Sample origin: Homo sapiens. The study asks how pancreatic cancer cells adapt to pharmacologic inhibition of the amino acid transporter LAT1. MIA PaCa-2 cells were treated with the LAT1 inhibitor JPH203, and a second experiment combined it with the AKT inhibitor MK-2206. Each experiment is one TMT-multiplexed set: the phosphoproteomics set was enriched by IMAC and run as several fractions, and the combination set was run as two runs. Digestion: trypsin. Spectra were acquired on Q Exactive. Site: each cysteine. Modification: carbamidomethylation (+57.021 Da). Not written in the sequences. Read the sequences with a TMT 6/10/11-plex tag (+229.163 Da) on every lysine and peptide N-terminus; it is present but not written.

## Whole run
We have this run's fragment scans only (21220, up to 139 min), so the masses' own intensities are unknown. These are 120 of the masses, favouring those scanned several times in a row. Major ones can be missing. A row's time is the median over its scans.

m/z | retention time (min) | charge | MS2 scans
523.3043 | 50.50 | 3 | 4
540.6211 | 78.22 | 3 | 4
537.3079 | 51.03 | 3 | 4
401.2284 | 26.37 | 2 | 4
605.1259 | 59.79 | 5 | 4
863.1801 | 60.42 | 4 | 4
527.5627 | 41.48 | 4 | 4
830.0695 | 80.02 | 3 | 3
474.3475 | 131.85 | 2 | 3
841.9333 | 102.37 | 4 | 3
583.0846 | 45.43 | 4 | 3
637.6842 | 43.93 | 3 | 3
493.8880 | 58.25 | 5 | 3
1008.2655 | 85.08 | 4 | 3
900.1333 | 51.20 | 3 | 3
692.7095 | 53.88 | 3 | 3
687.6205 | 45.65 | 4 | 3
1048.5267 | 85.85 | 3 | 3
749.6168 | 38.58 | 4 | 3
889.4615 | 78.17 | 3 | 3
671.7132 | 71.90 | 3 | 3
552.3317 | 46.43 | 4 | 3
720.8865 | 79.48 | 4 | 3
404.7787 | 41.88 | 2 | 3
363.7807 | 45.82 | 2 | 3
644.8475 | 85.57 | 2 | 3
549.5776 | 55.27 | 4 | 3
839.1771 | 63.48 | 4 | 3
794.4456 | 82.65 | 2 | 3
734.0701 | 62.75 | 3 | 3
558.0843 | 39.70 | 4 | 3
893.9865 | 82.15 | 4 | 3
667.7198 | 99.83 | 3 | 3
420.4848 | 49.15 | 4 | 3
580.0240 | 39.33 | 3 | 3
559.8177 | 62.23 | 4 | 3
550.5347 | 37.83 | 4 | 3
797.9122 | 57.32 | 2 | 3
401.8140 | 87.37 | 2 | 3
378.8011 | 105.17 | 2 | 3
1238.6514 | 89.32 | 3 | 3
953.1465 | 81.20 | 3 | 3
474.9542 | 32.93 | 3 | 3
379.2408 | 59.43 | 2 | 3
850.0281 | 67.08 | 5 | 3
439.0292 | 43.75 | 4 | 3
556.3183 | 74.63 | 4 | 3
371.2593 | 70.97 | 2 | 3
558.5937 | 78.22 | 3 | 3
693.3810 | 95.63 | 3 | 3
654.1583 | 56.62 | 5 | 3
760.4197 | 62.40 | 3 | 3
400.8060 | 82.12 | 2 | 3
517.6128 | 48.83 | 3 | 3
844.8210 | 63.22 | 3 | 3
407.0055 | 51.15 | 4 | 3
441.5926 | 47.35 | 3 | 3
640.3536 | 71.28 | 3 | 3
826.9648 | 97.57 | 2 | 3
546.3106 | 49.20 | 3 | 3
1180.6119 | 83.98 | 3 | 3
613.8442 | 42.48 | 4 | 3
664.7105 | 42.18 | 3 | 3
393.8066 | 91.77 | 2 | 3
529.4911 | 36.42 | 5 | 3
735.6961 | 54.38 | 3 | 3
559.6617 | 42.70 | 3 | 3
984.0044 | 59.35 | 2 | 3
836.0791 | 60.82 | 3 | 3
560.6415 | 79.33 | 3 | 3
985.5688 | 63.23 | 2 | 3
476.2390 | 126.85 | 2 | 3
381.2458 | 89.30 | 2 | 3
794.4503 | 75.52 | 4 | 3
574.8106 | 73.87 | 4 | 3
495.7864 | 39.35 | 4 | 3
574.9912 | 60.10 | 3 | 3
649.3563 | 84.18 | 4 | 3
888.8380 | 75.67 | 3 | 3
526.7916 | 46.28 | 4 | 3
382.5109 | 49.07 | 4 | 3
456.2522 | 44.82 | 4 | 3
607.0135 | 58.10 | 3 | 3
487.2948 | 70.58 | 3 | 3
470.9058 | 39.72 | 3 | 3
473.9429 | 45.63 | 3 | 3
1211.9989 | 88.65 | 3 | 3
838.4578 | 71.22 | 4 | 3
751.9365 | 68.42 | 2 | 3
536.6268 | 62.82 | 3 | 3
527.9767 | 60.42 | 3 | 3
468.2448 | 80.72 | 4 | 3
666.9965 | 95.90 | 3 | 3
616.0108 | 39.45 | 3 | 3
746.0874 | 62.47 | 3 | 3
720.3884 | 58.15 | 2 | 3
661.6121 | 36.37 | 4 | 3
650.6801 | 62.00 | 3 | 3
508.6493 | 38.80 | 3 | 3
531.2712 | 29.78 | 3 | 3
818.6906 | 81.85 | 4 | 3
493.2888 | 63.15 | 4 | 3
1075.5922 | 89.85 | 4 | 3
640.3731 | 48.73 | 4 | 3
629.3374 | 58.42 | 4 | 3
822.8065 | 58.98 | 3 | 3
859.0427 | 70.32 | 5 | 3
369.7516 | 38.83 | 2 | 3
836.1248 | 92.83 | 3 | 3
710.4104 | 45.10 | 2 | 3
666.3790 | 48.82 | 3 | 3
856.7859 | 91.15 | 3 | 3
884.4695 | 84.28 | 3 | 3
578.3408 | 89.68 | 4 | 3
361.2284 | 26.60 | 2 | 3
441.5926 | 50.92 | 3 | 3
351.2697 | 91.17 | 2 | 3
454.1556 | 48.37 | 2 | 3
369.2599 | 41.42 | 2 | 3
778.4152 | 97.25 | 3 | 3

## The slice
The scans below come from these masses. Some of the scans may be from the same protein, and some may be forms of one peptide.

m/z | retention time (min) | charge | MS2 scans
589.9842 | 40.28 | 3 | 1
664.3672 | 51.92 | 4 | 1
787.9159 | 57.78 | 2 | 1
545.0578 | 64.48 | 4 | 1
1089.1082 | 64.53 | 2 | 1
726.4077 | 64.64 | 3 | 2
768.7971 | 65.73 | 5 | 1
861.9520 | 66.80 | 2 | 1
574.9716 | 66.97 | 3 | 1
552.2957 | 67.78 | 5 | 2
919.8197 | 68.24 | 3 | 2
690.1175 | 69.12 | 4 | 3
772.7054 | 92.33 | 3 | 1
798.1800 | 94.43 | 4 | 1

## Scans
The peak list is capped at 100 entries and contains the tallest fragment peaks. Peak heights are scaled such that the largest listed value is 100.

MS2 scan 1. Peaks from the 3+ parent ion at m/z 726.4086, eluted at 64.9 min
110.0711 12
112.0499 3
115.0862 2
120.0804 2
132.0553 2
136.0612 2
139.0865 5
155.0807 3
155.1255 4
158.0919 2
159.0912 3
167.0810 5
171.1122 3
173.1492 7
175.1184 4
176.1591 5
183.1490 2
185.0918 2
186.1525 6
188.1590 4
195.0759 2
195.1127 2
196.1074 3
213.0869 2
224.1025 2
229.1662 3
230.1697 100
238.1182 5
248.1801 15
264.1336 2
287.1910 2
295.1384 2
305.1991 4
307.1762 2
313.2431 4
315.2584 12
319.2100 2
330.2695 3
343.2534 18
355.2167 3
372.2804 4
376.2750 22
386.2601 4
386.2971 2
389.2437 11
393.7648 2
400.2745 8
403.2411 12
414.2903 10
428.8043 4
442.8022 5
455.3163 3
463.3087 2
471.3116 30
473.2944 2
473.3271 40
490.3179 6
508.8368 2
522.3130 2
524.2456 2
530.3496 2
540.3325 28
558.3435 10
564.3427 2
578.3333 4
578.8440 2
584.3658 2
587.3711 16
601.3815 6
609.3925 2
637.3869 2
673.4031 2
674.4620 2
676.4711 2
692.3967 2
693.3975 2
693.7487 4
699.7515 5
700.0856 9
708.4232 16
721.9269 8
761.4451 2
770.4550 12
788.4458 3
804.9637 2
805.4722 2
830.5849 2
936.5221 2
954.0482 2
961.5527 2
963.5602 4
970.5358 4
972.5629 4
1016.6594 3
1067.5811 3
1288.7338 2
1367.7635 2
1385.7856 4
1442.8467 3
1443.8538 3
Putative IDs:
1. LAGS(ph)PPGSGQWKPK, probability 0.99
Source protein: Taperin (TPRN, Q4KMQ1)
Fragment matches: [(159.0912, "immonium W"), (230.1697, "whole tag"), (315.2584, "a1+"), (343.2534, "b1+"), (376.2750, "y1+"), (386.2971, "a2+"), (414.2903, "b2+"), (455.3163, "y2-H2O+"), (471.3116, "b3+"), (473.3271, "y2+"), (508.8368, "y4++"), (524.2456, "internal PPGSGQ"), (540.3325, "b4-H3PO4+"), (637.3869, "b5-H3PO4+"), (673.4031, "y8++"), (693.7487, "parent-H3PO4+++"), (721.9269, "y9++"), (761.4451, "y10-H2O++"), (770.4550, "y10++"), (804.9637, "y11-H3PO4++"), (805.4722, "y11-H3PO4++ isotope"), (830.5849, "y3+"), (1016.6594, "y4+"), (1442.8467, "y9+"), (1443.8538, "y9+ isotope")]

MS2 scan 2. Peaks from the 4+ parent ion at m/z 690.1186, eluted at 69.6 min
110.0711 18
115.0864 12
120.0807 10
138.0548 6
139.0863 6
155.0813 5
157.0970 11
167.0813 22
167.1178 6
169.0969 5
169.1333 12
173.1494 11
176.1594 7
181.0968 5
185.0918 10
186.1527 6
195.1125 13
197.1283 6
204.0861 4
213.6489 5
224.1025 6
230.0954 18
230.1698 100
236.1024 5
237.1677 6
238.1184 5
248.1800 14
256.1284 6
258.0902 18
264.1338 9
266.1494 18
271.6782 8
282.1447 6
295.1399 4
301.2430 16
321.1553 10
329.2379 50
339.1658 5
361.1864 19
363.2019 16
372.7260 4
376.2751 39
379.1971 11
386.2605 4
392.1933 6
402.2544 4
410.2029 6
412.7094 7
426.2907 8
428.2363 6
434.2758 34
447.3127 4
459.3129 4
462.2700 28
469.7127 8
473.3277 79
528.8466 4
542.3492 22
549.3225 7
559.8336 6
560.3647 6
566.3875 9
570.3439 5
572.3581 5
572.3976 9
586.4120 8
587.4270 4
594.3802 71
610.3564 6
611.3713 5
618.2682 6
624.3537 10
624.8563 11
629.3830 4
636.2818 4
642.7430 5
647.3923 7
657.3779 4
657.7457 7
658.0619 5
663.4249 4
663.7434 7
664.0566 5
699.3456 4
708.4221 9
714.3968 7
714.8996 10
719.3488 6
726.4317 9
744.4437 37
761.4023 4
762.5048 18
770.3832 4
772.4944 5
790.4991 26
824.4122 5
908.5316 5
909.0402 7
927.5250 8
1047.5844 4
Putative IDs:
1. VPPAPVPCPPPS(ph)PGPSAVPSSPK, probability 0.65
2. VPPAPVPCPPPSPGPS(ph)AVPSSPK, probability 0.20
3. VPPAPVPCPPPSPGPSAVPSS(ph)PK, probability 0.05
Source protein: BAG family molecular chaperone regulator 3 (BAG3, O95817)
Fragment matches (best match): [(230.1698, "whole tag"), (237.1677, "y2++"), (238.1184, "internal PSA-H2O"), (256.1284, "internal PSA"), (266.1494, "internal PPA"), (271.6782, "y3-H2O++"), (301.2430, "a1+"), (329.2379, "b1+"), (339.1658, "internal PGPS"), (363.2019, "internal PPAP"), (372.7260, "y5++"), (376.2751, "y1+"), (410.2029, "internal PGPSA"), (426.2907, "b2+"), (462.2700, "internal PPAPV"), (473.3277, "y2+"), (542.3492, "y3-H2O+"), (560.3647, "y3+"), (566.3875, "a4+"), (594.3802, "b4+"), (629.3830, "y4-H2O+"), (647.3923, "y4+"), (726.4317, "y5-H2O+"), (744.4437, "y5+"), (762.5048, "a6+"), (772.4944, "b6-H2O+"), (790.4991, "b6+"), (1047.5844, "b8+")]

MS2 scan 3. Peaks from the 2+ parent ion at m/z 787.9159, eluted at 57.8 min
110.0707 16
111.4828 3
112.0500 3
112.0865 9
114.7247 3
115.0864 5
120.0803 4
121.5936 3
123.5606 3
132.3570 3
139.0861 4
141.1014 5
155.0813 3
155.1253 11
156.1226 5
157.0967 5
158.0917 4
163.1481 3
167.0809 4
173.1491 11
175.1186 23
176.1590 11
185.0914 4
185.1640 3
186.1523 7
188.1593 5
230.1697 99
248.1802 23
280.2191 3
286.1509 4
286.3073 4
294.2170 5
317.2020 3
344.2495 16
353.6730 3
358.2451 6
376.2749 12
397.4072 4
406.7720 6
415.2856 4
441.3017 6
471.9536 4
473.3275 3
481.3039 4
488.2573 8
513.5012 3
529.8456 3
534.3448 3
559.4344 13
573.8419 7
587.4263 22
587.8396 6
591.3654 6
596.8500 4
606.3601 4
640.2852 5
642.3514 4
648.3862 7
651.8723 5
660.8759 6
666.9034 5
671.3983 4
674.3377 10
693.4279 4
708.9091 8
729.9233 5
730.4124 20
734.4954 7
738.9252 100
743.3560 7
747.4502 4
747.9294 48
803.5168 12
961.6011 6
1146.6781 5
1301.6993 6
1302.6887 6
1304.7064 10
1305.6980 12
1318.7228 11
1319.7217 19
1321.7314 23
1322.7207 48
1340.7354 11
Putative IDs:
1. KFS(ph)WGQQR, probability 0.99
Source protein: Ubiquitin carboxyl-terminal hydrolase 20 (USP20, Q9Y2K6)
Fragment matches: [(112.0865, "immonium R-NH3"), (120.0803, "immonium F"), (158.0917, "y1-NH3+"), (175.1186, "y1+"), (230.1697, "whole tag"), (286.1509, "y2-NH3+"), (488.2573, "y4+"), (559.4344, "a1+"), (587.4263, "b1+"), (587.8396, "b6-H3PO4++"), (651.8723, "b7-H3PO4++"), (674.3377, "y5+"), (734.4954, "b2+"), (738.9252, "parent-H3PO4++"), (743.3560, "y6-H3PO4+"), (803.5168, "b3-H3PO4+")]

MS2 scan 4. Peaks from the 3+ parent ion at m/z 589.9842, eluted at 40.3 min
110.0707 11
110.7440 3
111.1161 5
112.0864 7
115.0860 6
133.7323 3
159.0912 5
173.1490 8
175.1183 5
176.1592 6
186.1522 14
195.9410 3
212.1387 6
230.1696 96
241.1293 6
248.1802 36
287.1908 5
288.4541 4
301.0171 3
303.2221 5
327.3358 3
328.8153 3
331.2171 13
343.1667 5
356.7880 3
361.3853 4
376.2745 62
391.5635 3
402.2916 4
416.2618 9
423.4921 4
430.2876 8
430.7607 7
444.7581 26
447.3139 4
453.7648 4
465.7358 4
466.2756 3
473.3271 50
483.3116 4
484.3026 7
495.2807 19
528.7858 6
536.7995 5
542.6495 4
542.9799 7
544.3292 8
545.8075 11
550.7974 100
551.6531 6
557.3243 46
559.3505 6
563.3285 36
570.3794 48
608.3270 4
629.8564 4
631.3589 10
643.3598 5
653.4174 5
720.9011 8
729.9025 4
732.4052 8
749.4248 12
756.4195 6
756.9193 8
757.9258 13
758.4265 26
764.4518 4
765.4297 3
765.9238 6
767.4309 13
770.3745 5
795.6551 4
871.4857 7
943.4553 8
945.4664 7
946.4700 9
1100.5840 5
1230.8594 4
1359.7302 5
Putative IDs:
1. TVNSTRET(ph)PPK, probability 0.99
Source protein: Heterochromatin protein 1-binding protein 3 (HP1BP3, Q5SSJ5)
Fragment matches: [(112.0864, "immonium R-NH3"), (230.1696, "whole tag"), (303.2221, "a1+"), (331.2171, "b1+"), (376.2745, "y1+"), (402.2916, "a2+"), (430.2876, "b2+"), (444.7581, "b6++"), (473.3271, "y2+"), (544.3292, "b3+"), (550.7974, "b8-H3PO4++"), (557.3243, "parent-H3PO4+++"), (570.3794, "y3+"), (631.3589, "b4+"), (653.4174, "y4-H3PO4+"), (732.4052, "b5+"), (871.4857, "b6-NH3+"), (1100.5840, "b8-H3PO4+")]

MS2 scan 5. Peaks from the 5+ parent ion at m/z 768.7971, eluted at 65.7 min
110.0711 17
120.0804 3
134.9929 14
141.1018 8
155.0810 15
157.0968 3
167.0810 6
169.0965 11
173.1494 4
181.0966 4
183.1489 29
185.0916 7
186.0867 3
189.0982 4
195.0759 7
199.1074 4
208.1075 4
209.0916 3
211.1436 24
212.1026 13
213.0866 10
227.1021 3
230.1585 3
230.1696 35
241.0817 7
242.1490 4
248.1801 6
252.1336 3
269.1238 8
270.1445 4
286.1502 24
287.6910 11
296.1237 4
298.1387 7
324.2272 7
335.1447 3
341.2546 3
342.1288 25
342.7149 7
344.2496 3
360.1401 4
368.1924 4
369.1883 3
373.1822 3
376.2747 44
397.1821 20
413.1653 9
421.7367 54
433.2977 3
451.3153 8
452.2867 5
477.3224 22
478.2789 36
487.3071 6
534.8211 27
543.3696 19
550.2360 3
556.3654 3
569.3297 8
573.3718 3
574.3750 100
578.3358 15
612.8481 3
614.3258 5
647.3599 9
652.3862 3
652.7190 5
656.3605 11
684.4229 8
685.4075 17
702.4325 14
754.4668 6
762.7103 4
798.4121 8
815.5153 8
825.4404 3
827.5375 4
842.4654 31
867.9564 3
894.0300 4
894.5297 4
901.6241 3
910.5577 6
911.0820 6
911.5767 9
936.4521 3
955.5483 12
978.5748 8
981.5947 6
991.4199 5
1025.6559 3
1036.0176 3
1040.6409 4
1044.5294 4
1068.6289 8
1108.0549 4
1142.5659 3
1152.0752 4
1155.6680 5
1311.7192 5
Putative IDs:
1. RGAAAADLLSSS(ph)PESQHGGTQSPGGGQPLLQPTK isolated at M+1, probability 0.40
2. RGAAAADLLSS(ph)SPESQHGGTQSPGGGQPLLQPTK isolated at M+1, probability 0.30
3. RGAAAADLLSSSPESQHGGTQS(ph)PGGGQPLLQPTK isolated at M+1, probability 0.10
4. something unlisted, probability 0.20
Source protein: Tyrosine-protein phosphatase non-receptor type 23 (PTPN23, Q9H3S7), if the peptide is right
Fragment matches (best match): [(110.0711, "immonium H"), (155.0810, "internal PG"), (157.0968, "internal SP-CO"), (167.0810, "internal SP-H2O"), (181.0966, "internal PT-H2O"), (183.1489, "internal PL-CO"), (185.0916, "internal SP"), (186.0867, "internal GQ"), (199.1074, "internal PT"), (209.0916, "internal PE-H2O"), (211.1436, "internal PL"), (212.1026, "internal PGG"), (227.1021, "internal PE"), (230.1585, "y2-H2O++"), (230.1696, "whole tag"), (242.1490, "internal LQ"), (269.1238, "internal PGGG"), (287.6910, "y3++"), (324.2272, "internal PLL"), (342.7149, "y4-H2O++"), (376.2747, "y1+"), (397.1821, "internal PGGGQ"), (421.7367, "b7++"), (452.2867, "internal QPLL"), (477.3224, "y2+"), (478.2789, "b8++"), (534.8211, "b9++"), (556.3654, "y3-H2O+"), (569.3297, "b10-H2O++"), (574.3750, "y3+"), (578.3358, "b10++"), (612.8481, "b11-H2O++"), (656.3605, "b12-H3PO4++"), (684.4229, "y4-H2O+"), (685.4075, "y4-NH3+"), (702.4325, "y4+"), (815.5153, "y5+"), (825.4404, "b7-NH3+"), (842.4654, "b7+"), (911.5767, "y6-NH3+"), (955.5483, "b8+"), (1025.6559, "y7+"), (1040.6409, "a9+"), (1068.6289, "b9+"), (1155.6680, "b10+"), (1311.7192, "b12-H3PO4+")]

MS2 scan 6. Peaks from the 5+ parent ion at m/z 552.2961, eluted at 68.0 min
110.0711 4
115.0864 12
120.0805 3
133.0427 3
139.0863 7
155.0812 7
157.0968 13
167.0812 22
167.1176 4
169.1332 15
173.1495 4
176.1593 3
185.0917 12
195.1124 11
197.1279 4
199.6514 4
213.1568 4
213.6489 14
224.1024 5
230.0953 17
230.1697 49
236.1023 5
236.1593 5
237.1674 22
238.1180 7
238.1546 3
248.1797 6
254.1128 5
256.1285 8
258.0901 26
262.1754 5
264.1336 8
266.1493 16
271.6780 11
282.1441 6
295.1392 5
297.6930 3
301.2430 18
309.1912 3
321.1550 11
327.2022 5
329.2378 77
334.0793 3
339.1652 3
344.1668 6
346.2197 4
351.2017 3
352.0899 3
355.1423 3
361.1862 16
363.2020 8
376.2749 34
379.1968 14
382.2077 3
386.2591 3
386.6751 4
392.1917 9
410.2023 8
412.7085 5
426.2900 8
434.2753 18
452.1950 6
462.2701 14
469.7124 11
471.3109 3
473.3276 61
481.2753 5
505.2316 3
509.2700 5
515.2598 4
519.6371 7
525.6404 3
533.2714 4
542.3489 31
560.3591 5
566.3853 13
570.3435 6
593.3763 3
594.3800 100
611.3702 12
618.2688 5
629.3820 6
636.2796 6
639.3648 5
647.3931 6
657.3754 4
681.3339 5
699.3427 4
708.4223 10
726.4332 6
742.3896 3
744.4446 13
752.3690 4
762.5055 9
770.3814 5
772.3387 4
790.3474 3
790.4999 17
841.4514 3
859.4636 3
Putative IDs:
1. VPPAPVPCPPPS(ph)PGPSAVPSSPK, probability 0.70
2. VPPAPVPCPPPSPGPS(ph)AVPSSPK, probability 0.20
Source protein: BAG family molecular chaperone regulator 3 (BAG3, O95817)
Fragment matches (best match): [(133.0427, "immonium C(cam)"), (230.1697, "whole tag"), (237.1674, "y2++"), (238.1180, "internal PSA-H2O"), (256.1285, "internal PSA"), (266.1493, "internal PPA"), (271.6780, "y3-H2O++"), (301.2430, "a1+"), (329.2378, "b1+"), (339.1652, "internal PGPS"), (355.1423, "internal PCP"), (363.2020, "internal PPAP"), (376.2749, "y1+"), (410.2023, "internal PGPSA"), (426.2900, "b2+"), (452.1950, "internal PCPP"), (462.2701, "internal PPAPV"), (473.3276, "y2+"), (509.2700, "internal PGPSAV"), (542.3489, "y3-H2O+"), (560.3591, "y3+"), (566.3853, "a4+"), (594.3800, "b4+"), (629.3820, "y4-H2O+"), (647.3931, "y4+"), (726.4332, "y5-H2O+"), (744.4446, "y5+"), (762.5055, "a6+"), (790.4999, "b6+")]

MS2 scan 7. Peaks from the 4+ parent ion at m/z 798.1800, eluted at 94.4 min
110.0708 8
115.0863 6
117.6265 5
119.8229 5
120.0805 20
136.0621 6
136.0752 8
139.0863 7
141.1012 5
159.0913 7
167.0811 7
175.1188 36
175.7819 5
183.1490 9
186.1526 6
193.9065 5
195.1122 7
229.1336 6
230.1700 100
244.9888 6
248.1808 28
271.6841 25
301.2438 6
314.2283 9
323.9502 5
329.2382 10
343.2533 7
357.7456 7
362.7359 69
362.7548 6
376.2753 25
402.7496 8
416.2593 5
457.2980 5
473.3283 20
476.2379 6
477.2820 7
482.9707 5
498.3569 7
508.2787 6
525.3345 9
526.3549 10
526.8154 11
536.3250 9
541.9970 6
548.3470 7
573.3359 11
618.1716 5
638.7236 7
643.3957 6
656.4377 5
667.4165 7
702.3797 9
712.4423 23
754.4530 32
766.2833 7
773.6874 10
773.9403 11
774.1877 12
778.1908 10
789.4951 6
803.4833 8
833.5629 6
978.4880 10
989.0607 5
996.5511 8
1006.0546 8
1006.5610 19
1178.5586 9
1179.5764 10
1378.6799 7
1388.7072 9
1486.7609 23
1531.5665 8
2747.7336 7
Putative IDs:
1. VGRLS(ph)PCVPAKPPLAEFEEGLLDR isolated at M+1, probability 0.90
Source protein: NGFI-A-binding protein 2 (NAB2, Q15742)
Fragment matches: [(120.0805, "immonium F"), (175.1188, "y1+"), (230.1700, "whole tag"), (271.6841, "b3++"), (301.2438, "a1+"), (329.2382, "b1+"), (362.7359, "b5-H3PO4++"), (508.2787, "internal PPLAE"), (525.3345, "b3-NH3+"), (526.3549, "internal PAK"), (573.3359, "y5+"), (702.3797, "y6+"), (803.4833, "b11-H3PO4++"), (978.4880, "y8+"), (1178.5586, "y10+"), (1388.7072, "y12+")]

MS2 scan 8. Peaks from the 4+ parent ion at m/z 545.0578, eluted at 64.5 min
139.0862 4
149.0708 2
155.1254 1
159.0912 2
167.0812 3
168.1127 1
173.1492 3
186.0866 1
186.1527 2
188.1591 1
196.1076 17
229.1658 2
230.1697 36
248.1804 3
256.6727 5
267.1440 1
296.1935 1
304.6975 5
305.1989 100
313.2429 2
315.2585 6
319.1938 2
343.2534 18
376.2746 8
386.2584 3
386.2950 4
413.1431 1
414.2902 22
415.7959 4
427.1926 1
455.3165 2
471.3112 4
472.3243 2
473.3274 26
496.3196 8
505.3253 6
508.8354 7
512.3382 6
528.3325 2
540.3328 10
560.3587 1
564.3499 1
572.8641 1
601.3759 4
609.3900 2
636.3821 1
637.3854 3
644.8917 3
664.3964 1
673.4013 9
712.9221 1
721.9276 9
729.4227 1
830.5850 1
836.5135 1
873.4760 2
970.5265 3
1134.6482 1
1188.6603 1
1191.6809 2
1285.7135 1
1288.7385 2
The same neutral mass as scan 1, in a different charge state and at about the same time. Shared peaks include scan 1's b2+, b3+, y1+, y2+, y3+, y4++, y8++ and y9++.
Putative IDs:
1. LAGS(ph)PPGSGQWKPK, probability 0.99
Source protein: Taperin (TPRN, Q4KMQ1)
Fragment matches: [(159.0912, "immonium W"), (230.1697, "whole tag"), (315.2585, "a1+"), (343.2534, "b1+"), (376.2746, "y1+"), (386.2950, "a2+"), (414.2902, "b2+"), (415.7959, "y3++"), (427.1926, "internal PGSGQ"), (455.3165, "y2-H2O+"), (471.3112, "b3+"), (473.3274, "y2+"), (508.8354, "y4++"), (540.3328, "b4-H3PO4+"), (564.3499, "y5-NH3++"), (572.8641, "y5++"), (601.3759, "y6++"), (636.3821, "y7-NH3++"), (637.3854, "b5-H3PO4+"), (644.8917, "y7++"), (664.3964, "y8-H2O++"), (673.4013, "y8++"), (712.9221, "y9-H2O++"), (721.9276, "y9++"), (729.4227, "internal GQWK"), (830.5850, "y3+")]

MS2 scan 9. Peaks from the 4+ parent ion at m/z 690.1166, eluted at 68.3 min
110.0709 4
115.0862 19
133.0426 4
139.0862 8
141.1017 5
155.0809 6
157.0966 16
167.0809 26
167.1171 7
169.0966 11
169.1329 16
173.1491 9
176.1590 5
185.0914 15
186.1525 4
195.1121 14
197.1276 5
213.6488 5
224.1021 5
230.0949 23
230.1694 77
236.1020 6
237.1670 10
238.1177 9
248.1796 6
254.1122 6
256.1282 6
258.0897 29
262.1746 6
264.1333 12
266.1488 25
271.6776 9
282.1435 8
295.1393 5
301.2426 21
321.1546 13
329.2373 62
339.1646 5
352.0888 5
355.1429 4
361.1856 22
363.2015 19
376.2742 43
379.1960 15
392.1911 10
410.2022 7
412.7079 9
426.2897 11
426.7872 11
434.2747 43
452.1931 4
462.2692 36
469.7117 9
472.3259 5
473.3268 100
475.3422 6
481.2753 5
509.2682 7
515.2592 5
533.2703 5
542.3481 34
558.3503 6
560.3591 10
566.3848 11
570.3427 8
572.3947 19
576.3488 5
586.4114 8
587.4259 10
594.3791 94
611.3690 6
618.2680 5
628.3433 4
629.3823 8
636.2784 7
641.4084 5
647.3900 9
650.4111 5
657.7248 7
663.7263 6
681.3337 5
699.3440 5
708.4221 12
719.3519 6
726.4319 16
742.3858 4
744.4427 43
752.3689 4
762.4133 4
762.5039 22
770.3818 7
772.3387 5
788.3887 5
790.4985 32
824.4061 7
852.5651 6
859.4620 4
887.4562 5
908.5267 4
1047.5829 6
Putative IDs:
1. VPPAPVPCPPPS(ph)PGPSAVPSSPK, probability 0.60
2. VPPAPVPCPPPSPGPS(ph)AVPSSPK, probability 0.20
3. VPPAPVPCPPPSPGPSAVPSS(ph)PK, probability 0.10
Source protein: BAG family molecular chaperone regulator 3 (BAG3, O95817)
Fragment matches (best match): [(133.0426, "immonium C(cam)"), (230.1694, "whole tag"), (237.1670, "y2++"), (238.1177, "internal PSA-H2O"), (256.1282, "internal PSA"), (266.1488, "internal PPA"), (271.6776, "y3-H2O++"), (301.2426, "a1+"), (329.2373, "b1+"), (339.1646, "internal PGPS"), (355.1429, "internal PCP"), (363.2015, "internal PPAP"), (376.2742, "y1+"), (410.2022, "internal PGPSA"), (426.2897, "b2+"), (452.1931, "internal PCPP"), (462.2692, "internal PPAPV"), (473.3268, "y2+"), (509.2682, "internal PGPSAV"), (542.3481, "y3-H2O+"), (560.3591, "y3+"), (566.3848, "a4+"), (594.3791, "b4+"), (629.3823, "y4-H2O+"), (647.3900, "y4+"), (726.4319, "y5-H2O+"), (744.4427, "y5+"), (762.5039, "a6+"), (790.4985, "b6+"), (1047.5829, "b8+")]

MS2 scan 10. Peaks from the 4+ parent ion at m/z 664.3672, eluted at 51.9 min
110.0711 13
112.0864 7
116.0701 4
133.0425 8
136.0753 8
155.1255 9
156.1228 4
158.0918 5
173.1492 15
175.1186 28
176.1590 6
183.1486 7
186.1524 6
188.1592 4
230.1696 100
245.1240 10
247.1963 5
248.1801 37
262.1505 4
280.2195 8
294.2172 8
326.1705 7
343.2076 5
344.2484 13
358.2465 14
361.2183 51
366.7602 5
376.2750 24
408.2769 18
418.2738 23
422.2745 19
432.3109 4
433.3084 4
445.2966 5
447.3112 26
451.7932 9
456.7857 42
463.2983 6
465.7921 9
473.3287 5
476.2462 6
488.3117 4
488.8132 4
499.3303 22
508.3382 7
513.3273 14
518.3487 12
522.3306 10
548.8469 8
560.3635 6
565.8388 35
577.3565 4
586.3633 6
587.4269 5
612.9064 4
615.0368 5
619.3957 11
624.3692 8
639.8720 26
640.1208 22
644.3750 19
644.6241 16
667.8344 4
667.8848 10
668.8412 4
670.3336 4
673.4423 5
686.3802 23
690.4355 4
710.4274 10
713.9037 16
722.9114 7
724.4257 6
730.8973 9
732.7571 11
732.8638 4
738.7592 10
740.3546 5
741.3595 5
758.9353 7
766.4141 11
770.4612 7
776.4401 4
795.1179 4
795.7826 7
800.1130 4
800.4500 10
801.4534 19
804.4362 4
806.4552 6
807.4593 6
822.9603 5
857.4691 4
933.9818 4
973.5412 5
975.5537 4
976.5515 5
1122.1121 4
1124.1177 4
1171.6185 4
Putative IDs:
1. KQQS(ph)IAGSADSKPIDVSR, probability 0.99
Source protein: Aminoacyl tRNA synthase complex-interacting multifunctional protein 1 (AIMP1, Q12904)
Fragment matches: [(112.0864, "immonium R-NH3"), (158.0918, "y1-NH3+"), (175.1186, "y1+"), (230.1696, "whole tag"), (245.1240, "y2-NH3+"), (262.1505, "y2+"), (294.2172, "b1++"), (326.1705, "internal PID"), (343.2076, "y3-H2O+"), (358.2465, "b2++"), (361.2183, "y3+"), (422.2745, "b3++"), (456.7857, "b4-H3PO4++"), (476.2462, "y4+"), (513.3273, "b5-H3PO4++"), (548.8469, "b6-H3PO4++"), (565.8388, "y8++"), (577.3565, "b7-H3PO4++"), (587.4269, "b1+"), (639.8720, "parent-H3PO4++++"), (640.1208, "parent-H3PO4++++ isotope"), (686.3802, "y6+"), (713.9037, "b10-H3PO4++"), (730.8973, "y12++"), (766.4141, "y13++"), (822.9603, "y14++"), (857.4691, "y15-H3PO4++")]

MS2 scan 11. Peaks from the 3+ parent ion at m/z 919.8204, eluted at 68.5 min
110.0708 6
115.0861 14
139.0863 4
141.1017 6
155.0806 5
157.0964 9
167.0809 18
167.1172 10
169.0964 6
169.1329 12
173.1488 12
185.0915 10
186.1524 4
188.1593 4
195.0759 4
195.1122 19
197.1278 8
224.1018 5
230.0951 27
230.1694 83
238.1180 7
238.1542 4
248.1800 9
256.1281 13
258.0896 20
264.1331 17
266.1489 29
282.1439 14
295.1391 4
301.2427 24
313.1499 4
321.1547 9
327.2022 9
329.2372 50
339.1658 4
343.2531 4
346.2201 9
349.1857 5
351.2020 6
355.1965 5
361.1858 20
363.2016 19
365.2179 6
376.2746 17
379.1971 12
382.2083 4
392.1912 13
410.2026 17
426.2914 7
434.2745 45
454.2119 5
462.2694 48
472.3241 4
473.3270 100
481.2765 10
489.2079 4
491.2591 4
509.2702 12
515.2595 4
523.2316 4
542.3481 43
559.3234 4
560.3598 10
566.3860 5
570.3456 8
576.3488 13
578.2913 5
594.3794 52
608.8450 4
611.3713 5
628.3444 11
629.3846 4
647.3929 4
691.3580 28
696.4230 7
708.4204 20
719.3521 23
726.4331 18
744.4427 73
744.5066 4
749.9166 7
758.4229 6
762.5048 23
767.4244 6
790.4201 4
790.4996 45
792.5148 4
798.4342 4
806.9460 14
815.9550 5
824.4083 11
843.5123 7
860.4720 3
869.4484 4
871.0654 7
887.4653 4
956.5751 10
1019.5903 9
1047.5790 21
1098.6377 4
Putative IDs:
1. VPPAPVPCPPPS(ph)PGPSAVPSSPK, probability 0.80
2. VPPAPVPCPPPSPGPS(ph)AVPSSPK, probability 0.20
Source protein: BAG family molecular chaperone regulator 3 (BAG3, O95817)
Fragment matches (best match): [(230.1694, "whole tag"), (238.1180, "internal PSA-H2O"), (256.1281, "internal PSA"), (266.1489, "internal PPA"), (301.2427, "a1+"), (313.1499, "internal GPSA"), (329.2372, "b1+"), (339.1658, "internal PGPS"), (355.1965, "internal PSAV"), (363.2016, "internal PPAP"), (365.2179, "internal PAPV"), (376.2746, "y1+"), (410.2026, "internal PGPSA"), (426.2914, "b2+"), (454.2119, "internal PVPC"), (462.2694, "internal PPAPV"), (473.3270, "y2+"), (509.2702, "internal PGPSAV"), (542.3481, "y3-H2O+"), (559.3234, "internal PPAPVP"), (560.3598, "y3+"), (566.3860, "a4+"), (594.3794, "b4+"), (629.3846, "y4-H2O+"), (647.3929, "y4+"), (726.4331, "y5-H2O+"), (744.4427, "y5+"), (758.4229, "y14-H3PO4++"), (762.5048, "a6+"), (790.4996, "b6+"), (806.9460, "y15-H3PO4++"), (843.5123, "y6+"), (1019.5903, "a8+"), (1047.5790, "b8+"), (1098.6377, "y9+")]

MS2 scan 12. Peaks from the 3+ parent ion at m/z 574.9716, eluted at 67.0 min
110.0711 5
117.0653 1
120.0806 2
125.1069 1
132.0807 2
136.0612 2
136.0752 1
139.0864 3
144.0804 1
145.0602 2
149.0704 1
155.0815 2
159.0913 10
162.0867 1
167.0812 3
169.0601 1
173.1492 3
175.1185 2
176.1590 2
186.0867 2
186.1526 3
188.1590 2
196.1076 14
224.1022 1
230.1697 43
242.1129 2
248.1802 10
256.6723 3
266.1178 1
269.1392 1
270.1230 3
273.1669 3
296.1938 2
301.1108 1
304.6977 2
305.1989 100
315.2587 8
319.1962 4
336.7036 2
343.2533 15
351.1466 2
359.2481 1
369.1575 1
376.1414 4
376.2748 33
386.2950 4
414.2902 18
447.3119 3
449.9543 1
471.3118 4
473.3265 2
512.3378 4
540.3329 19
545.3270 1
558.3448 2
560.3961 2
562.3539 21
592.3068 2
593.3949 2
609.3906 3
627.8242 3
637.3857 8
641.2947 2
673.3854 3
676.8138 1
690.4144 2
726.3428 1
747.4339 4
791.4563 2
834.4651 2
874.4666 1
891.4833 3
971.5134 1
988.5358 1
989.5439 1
Relative to scan 8, the neutral mass is about 454.31 Da lighter. Shared peaks include that scan's b1+, b2+, b3+ and y1+.
Putative IDs:
1. LAGS(ph)PPGSGQWK, probability 0.99
Source protein: Taperin (TPRN, Q4KMQ1)
Fragment matches: [(159.0913, "immonium W"), (224.1022, "internal PGS-H2O"), (230.1697, "whole tag"), (242.1129, "internal PGS"), (273.1669, "y2-NH3++"), (315.2587, "a1+"), (343.2533, "b1+"), (359.2481, "y1-NH3+"), (376.2748, "y1+"), (386.2950, "a2+"), (414.2902, "b2+"), (471.3118, "b3+"), (540.3329, "b4-H3PO4+"), (545.3270, "y2-NH3+"), (562.3539, "y2+"), (637.3857, "b5-H3PO4+"), (673.3854, "y3-NH3+"), (690.4144, "y3+"), (747.4339, "y4+"), (791.4563, "b7-H3PO4+"), (834.4651, "y5+"), (874.4666, "y6-NH3+"), (891.4833, "y6+"), (971.5134, "y7-NH3+"), (988.5358, "y7+"), (989.5439, "y7+ isotope")]

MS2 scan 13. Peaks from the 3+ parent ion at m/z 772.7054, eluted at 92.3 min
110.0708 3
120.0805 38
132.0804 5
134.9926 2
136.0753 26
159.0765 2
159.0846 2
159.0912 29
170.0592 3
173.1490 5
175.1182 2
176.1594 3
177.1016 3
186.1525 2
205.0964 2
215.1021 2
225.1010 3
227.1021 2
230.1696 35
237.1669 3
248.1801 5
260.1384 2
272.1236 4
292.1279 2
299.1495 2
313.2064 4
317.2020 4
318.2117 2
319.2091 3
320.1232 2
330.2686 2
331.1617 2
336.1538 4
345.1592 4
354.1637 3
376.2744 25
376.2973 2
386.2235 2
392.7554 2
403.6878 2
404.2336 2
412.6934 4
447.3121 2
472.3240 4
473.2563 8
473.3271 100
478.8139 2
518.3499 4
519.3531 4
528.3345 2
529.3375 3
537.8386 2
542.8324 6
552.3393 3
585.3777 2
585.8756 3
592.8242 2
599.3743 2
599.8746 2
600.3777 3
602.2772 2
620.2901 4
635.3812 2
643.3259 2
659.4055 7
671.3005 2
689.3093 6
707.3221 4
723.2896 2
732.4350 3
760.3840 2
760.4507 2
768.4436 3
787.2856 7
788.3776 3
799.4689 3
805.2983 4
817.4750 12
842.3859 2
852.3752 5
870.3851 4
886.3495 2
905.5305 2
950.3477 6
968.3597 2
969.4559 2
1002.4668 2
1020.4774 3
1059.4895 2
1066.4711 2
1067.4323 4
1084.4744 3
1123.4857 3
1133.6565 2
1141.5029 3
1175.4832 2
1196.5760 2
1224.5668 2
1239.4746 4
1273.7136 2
Putative IDs:
1. SSS(ph)M(ox)SYVDGFIGTWPK, probability 0.90
2. SS(ph)SM(ox)SYVDGFIGTWPK, probability 0.05
Source protein: Calmodulin-regulated spectrin-associated protein 2 (CAMSAP2, Q08AD1)
Fragment matches (best match): [(120.0805, "immonium F"), (136.0753, "immonium Y"), (159.0765, "internal GT"), (159.0912, "immonium W"), (177.1016, "internal GF-CO"), (205.0964, "internal GF"), (215.1021, "internal VD"), (230.1696, "whole tag"), (237.1669, "y2++"), (272.1236, "internal VDG"), (317.2020, "b1+"), (320.1232, "internal DGF"), (376.2744, "y1+"), (386.2235, "b2-H2O+"), (404.2336, "b2+"), (473.2563, "b3-H3PO4+"), (473.3271, "y2+"), (620.2901, "b4-H3PO4+"), (659.4055, "y3+"), (707.3221, "b5-H3PO4+"), (760.4507, "y4+"), (787.2856, "b5-H2O+"), (799.4689, "y5-H2O+"), (805.2983, "b5+"), (817.4750, "y5+"), (870.3851, "b6-H3PO4+"), (950.3477, "b6-H2O+"), (968.3597, "b6+"), (969.4559, "b7-H3PO4+"), (1067.4323, "b7+"), (1084.4744, "b8-H3PO4+"), (1141.5029, "b9-H3PO4+"), (1175.4832, "b9-CH4SO+"), (1239.4746, "b9+")]

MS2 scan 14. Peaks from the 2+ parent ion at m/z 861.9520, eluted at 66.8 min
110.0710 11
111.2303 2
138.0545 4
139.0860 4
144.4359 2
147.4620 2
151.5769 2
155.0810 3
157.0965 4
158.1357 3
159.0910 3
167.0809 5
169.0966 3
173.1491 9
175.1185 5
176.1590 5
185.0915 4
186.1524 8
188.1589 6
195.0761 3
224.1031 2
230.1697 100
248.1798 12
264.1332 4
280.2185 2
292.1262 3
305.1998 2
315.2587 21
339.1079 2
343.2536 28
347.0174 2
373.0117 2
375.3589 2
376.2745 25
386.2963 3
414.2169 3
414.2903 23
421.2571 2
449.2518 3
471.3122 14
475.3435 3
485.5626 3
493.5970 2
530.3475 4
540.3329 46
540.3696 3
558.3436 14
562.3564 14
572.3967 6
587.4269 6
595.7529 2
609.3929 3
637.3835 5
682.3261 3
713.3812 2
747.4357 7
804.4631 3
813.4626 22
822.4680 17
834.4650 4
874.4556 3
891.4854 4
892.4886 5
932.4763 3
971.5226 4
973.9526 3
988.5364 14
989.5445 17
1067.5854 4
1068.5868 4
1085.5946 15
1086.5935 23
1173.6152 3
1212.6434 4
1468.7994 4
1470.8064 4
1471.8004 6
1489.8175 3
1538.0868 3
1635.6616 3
Same neutral mass as scan 12, at another charge and at about the same time. The peaks in common include that scan's b2+, b3+, y1+, y2+, y4+, y5+, y6+ and y7+.
Putative IDs:
1. LAGS(ph)PPGSGQWK, probability 0.99
Source protein: Taperin (TPRN, Q4KMQ1)
Fragment matches: [(159.0910, "immonium W"), (230.1697, "whole tag"), (315.2587, "a1+"), (343.2536, "b1+"), (376.2745, "y1+"), (386.2963, "a2+"), (414.2903, "b2+"), (471.3122, "b3+"), (540.3329, "b4-H3PO4+"), (562.3564, "y2+"), (637.3835, "b5-H3PO4+"), (747.4357, "y4+"), (834.4650, "y5+"), (874.4556, "y6-NH3+"), (891.4854, "y6+"), (988.5364, "y7+"), (989.5445, "y7+ isotope"), (1067.5854, "y8-H2O+"), (1068.5868, "y8-H2O+ isotope"), (1085.5946, "y8+")]

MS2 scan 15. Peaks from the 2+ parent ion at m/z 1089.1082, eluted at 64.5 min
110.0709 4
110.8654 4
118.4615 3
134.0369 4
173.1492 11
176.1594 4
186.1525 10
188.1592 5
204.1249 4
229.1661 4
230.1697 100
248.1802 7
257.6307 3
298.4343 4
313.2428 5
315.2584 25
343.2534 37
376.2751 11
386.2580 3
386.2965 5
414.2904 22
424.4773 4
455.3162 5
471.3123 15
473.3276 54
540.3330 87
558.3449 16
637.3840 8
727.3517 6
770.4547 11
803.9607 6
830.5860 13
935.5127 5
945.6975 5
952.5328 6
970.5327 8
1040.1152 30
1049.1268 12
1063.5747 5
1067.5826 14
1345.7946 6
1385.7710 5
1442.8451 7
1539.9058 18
The same neutral mass as scan 8, in a different charge state and at about the same time. Recurring here: scan 8's b1+, b2+, b3+, y1+, y2+ and y3+.
Putative IDs:
1. LAGS(ph)PPGSGQWKPK, probability 0.99
Source protein: Taperin (TPRN, Q4KMQ1)
Fragment matches: [(230.1697, "whole tag"), (315.2584, "a1+"), (343.2534, "b1+"), (376.2751, "y1+"), (386.2965, "a2+"), (414.2904, "b2+"), (455.3162, "y2-H2O+"), (471.3123, "b3+"), (473.3276, "y2+"), (540.3330, "b4-H3PO4+"), (637.3840, "b5-H3PO4+"), (770.4547, "y10++"), (803.9607, "b12-H3PO4++"), (830.5860, "y3+"), (935.5127, "b9-H3PO4+"), (1040.1152, "parent-H3PO4++"), (1063.5747, "b10-H3PO4+"), (1345.7946, "y8+"), (1442.8451, "y9+"), (1539.9058, "y10+")]

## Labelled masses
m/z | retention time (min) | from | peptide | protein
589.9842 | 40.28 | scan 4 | TVNSTRET(ph)PPK | HP1BP3
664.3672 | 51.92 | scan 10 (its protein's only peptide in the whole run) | KQQS(ph)IAGSADSKPIDVSR | AIMP1 (rests on one peptide)
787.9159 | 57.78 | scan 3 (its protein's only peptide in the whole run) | KFS(ph)WGQQR | USP20 (rests on one peptide)
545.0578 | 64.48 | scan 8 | LAGS(ph)PPGSGQWKPK | TPRN
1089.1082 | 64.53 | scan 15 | LAGS(ph)PPGSGQWKPK | TPRN
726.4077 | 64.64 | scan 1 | LAGS(ph)PPGSGQWKPK | TPRN
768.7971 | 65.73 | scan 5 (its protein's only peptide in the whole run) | RGAAAADLLSSS(ph)PESQHGGTQSPGGGQPLLQPTK isolated at M+1 (only a guess) | PTPN23, if the peptide is right (rests on one peptide)
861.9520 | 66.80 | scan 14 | LAGS(ph)PPGSGQWK | TPRN
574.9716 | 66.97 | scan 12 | LAGS(ph)PPGSGQWK | TPRN
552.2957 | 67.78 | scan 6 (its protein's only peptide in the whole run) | VPPAPVPCPPPS(ph)PGPSAVPSSPK (site uncertain) | BAG3 (rests on one peptide)
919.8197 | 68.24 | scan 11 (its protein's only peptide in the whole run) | VPPAPVPCPPPS(ph)PGPSAVPSSPK (site uncertain) | BAG3 (rests on one peptide)
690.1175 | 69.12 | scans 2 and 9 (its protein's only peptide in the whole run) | VPPAPVPCPPPS(ph)PGPSAVPSSPK (site uncertain) | BAG3 (rests on one peptide)
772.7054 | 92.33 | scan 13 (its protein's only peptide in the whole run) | SSS(ph)M(ox)SYVDGFIGTWPK (site uncertain) | CAMSAP2 (rests on one peptide)
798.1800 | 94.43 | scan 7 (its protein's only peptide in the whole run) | VGRLS(ph)PCVPAKPPLAEFEEGLLDR isolated at M+1 | NAB2 (rests on one peptide)

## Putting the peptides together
- Scans 1, 8, 12, 14 and 15: 2 peptides of Taperin (TPRN, Q4KMQ1). These scans cover residues 238-251 of its 711 residues.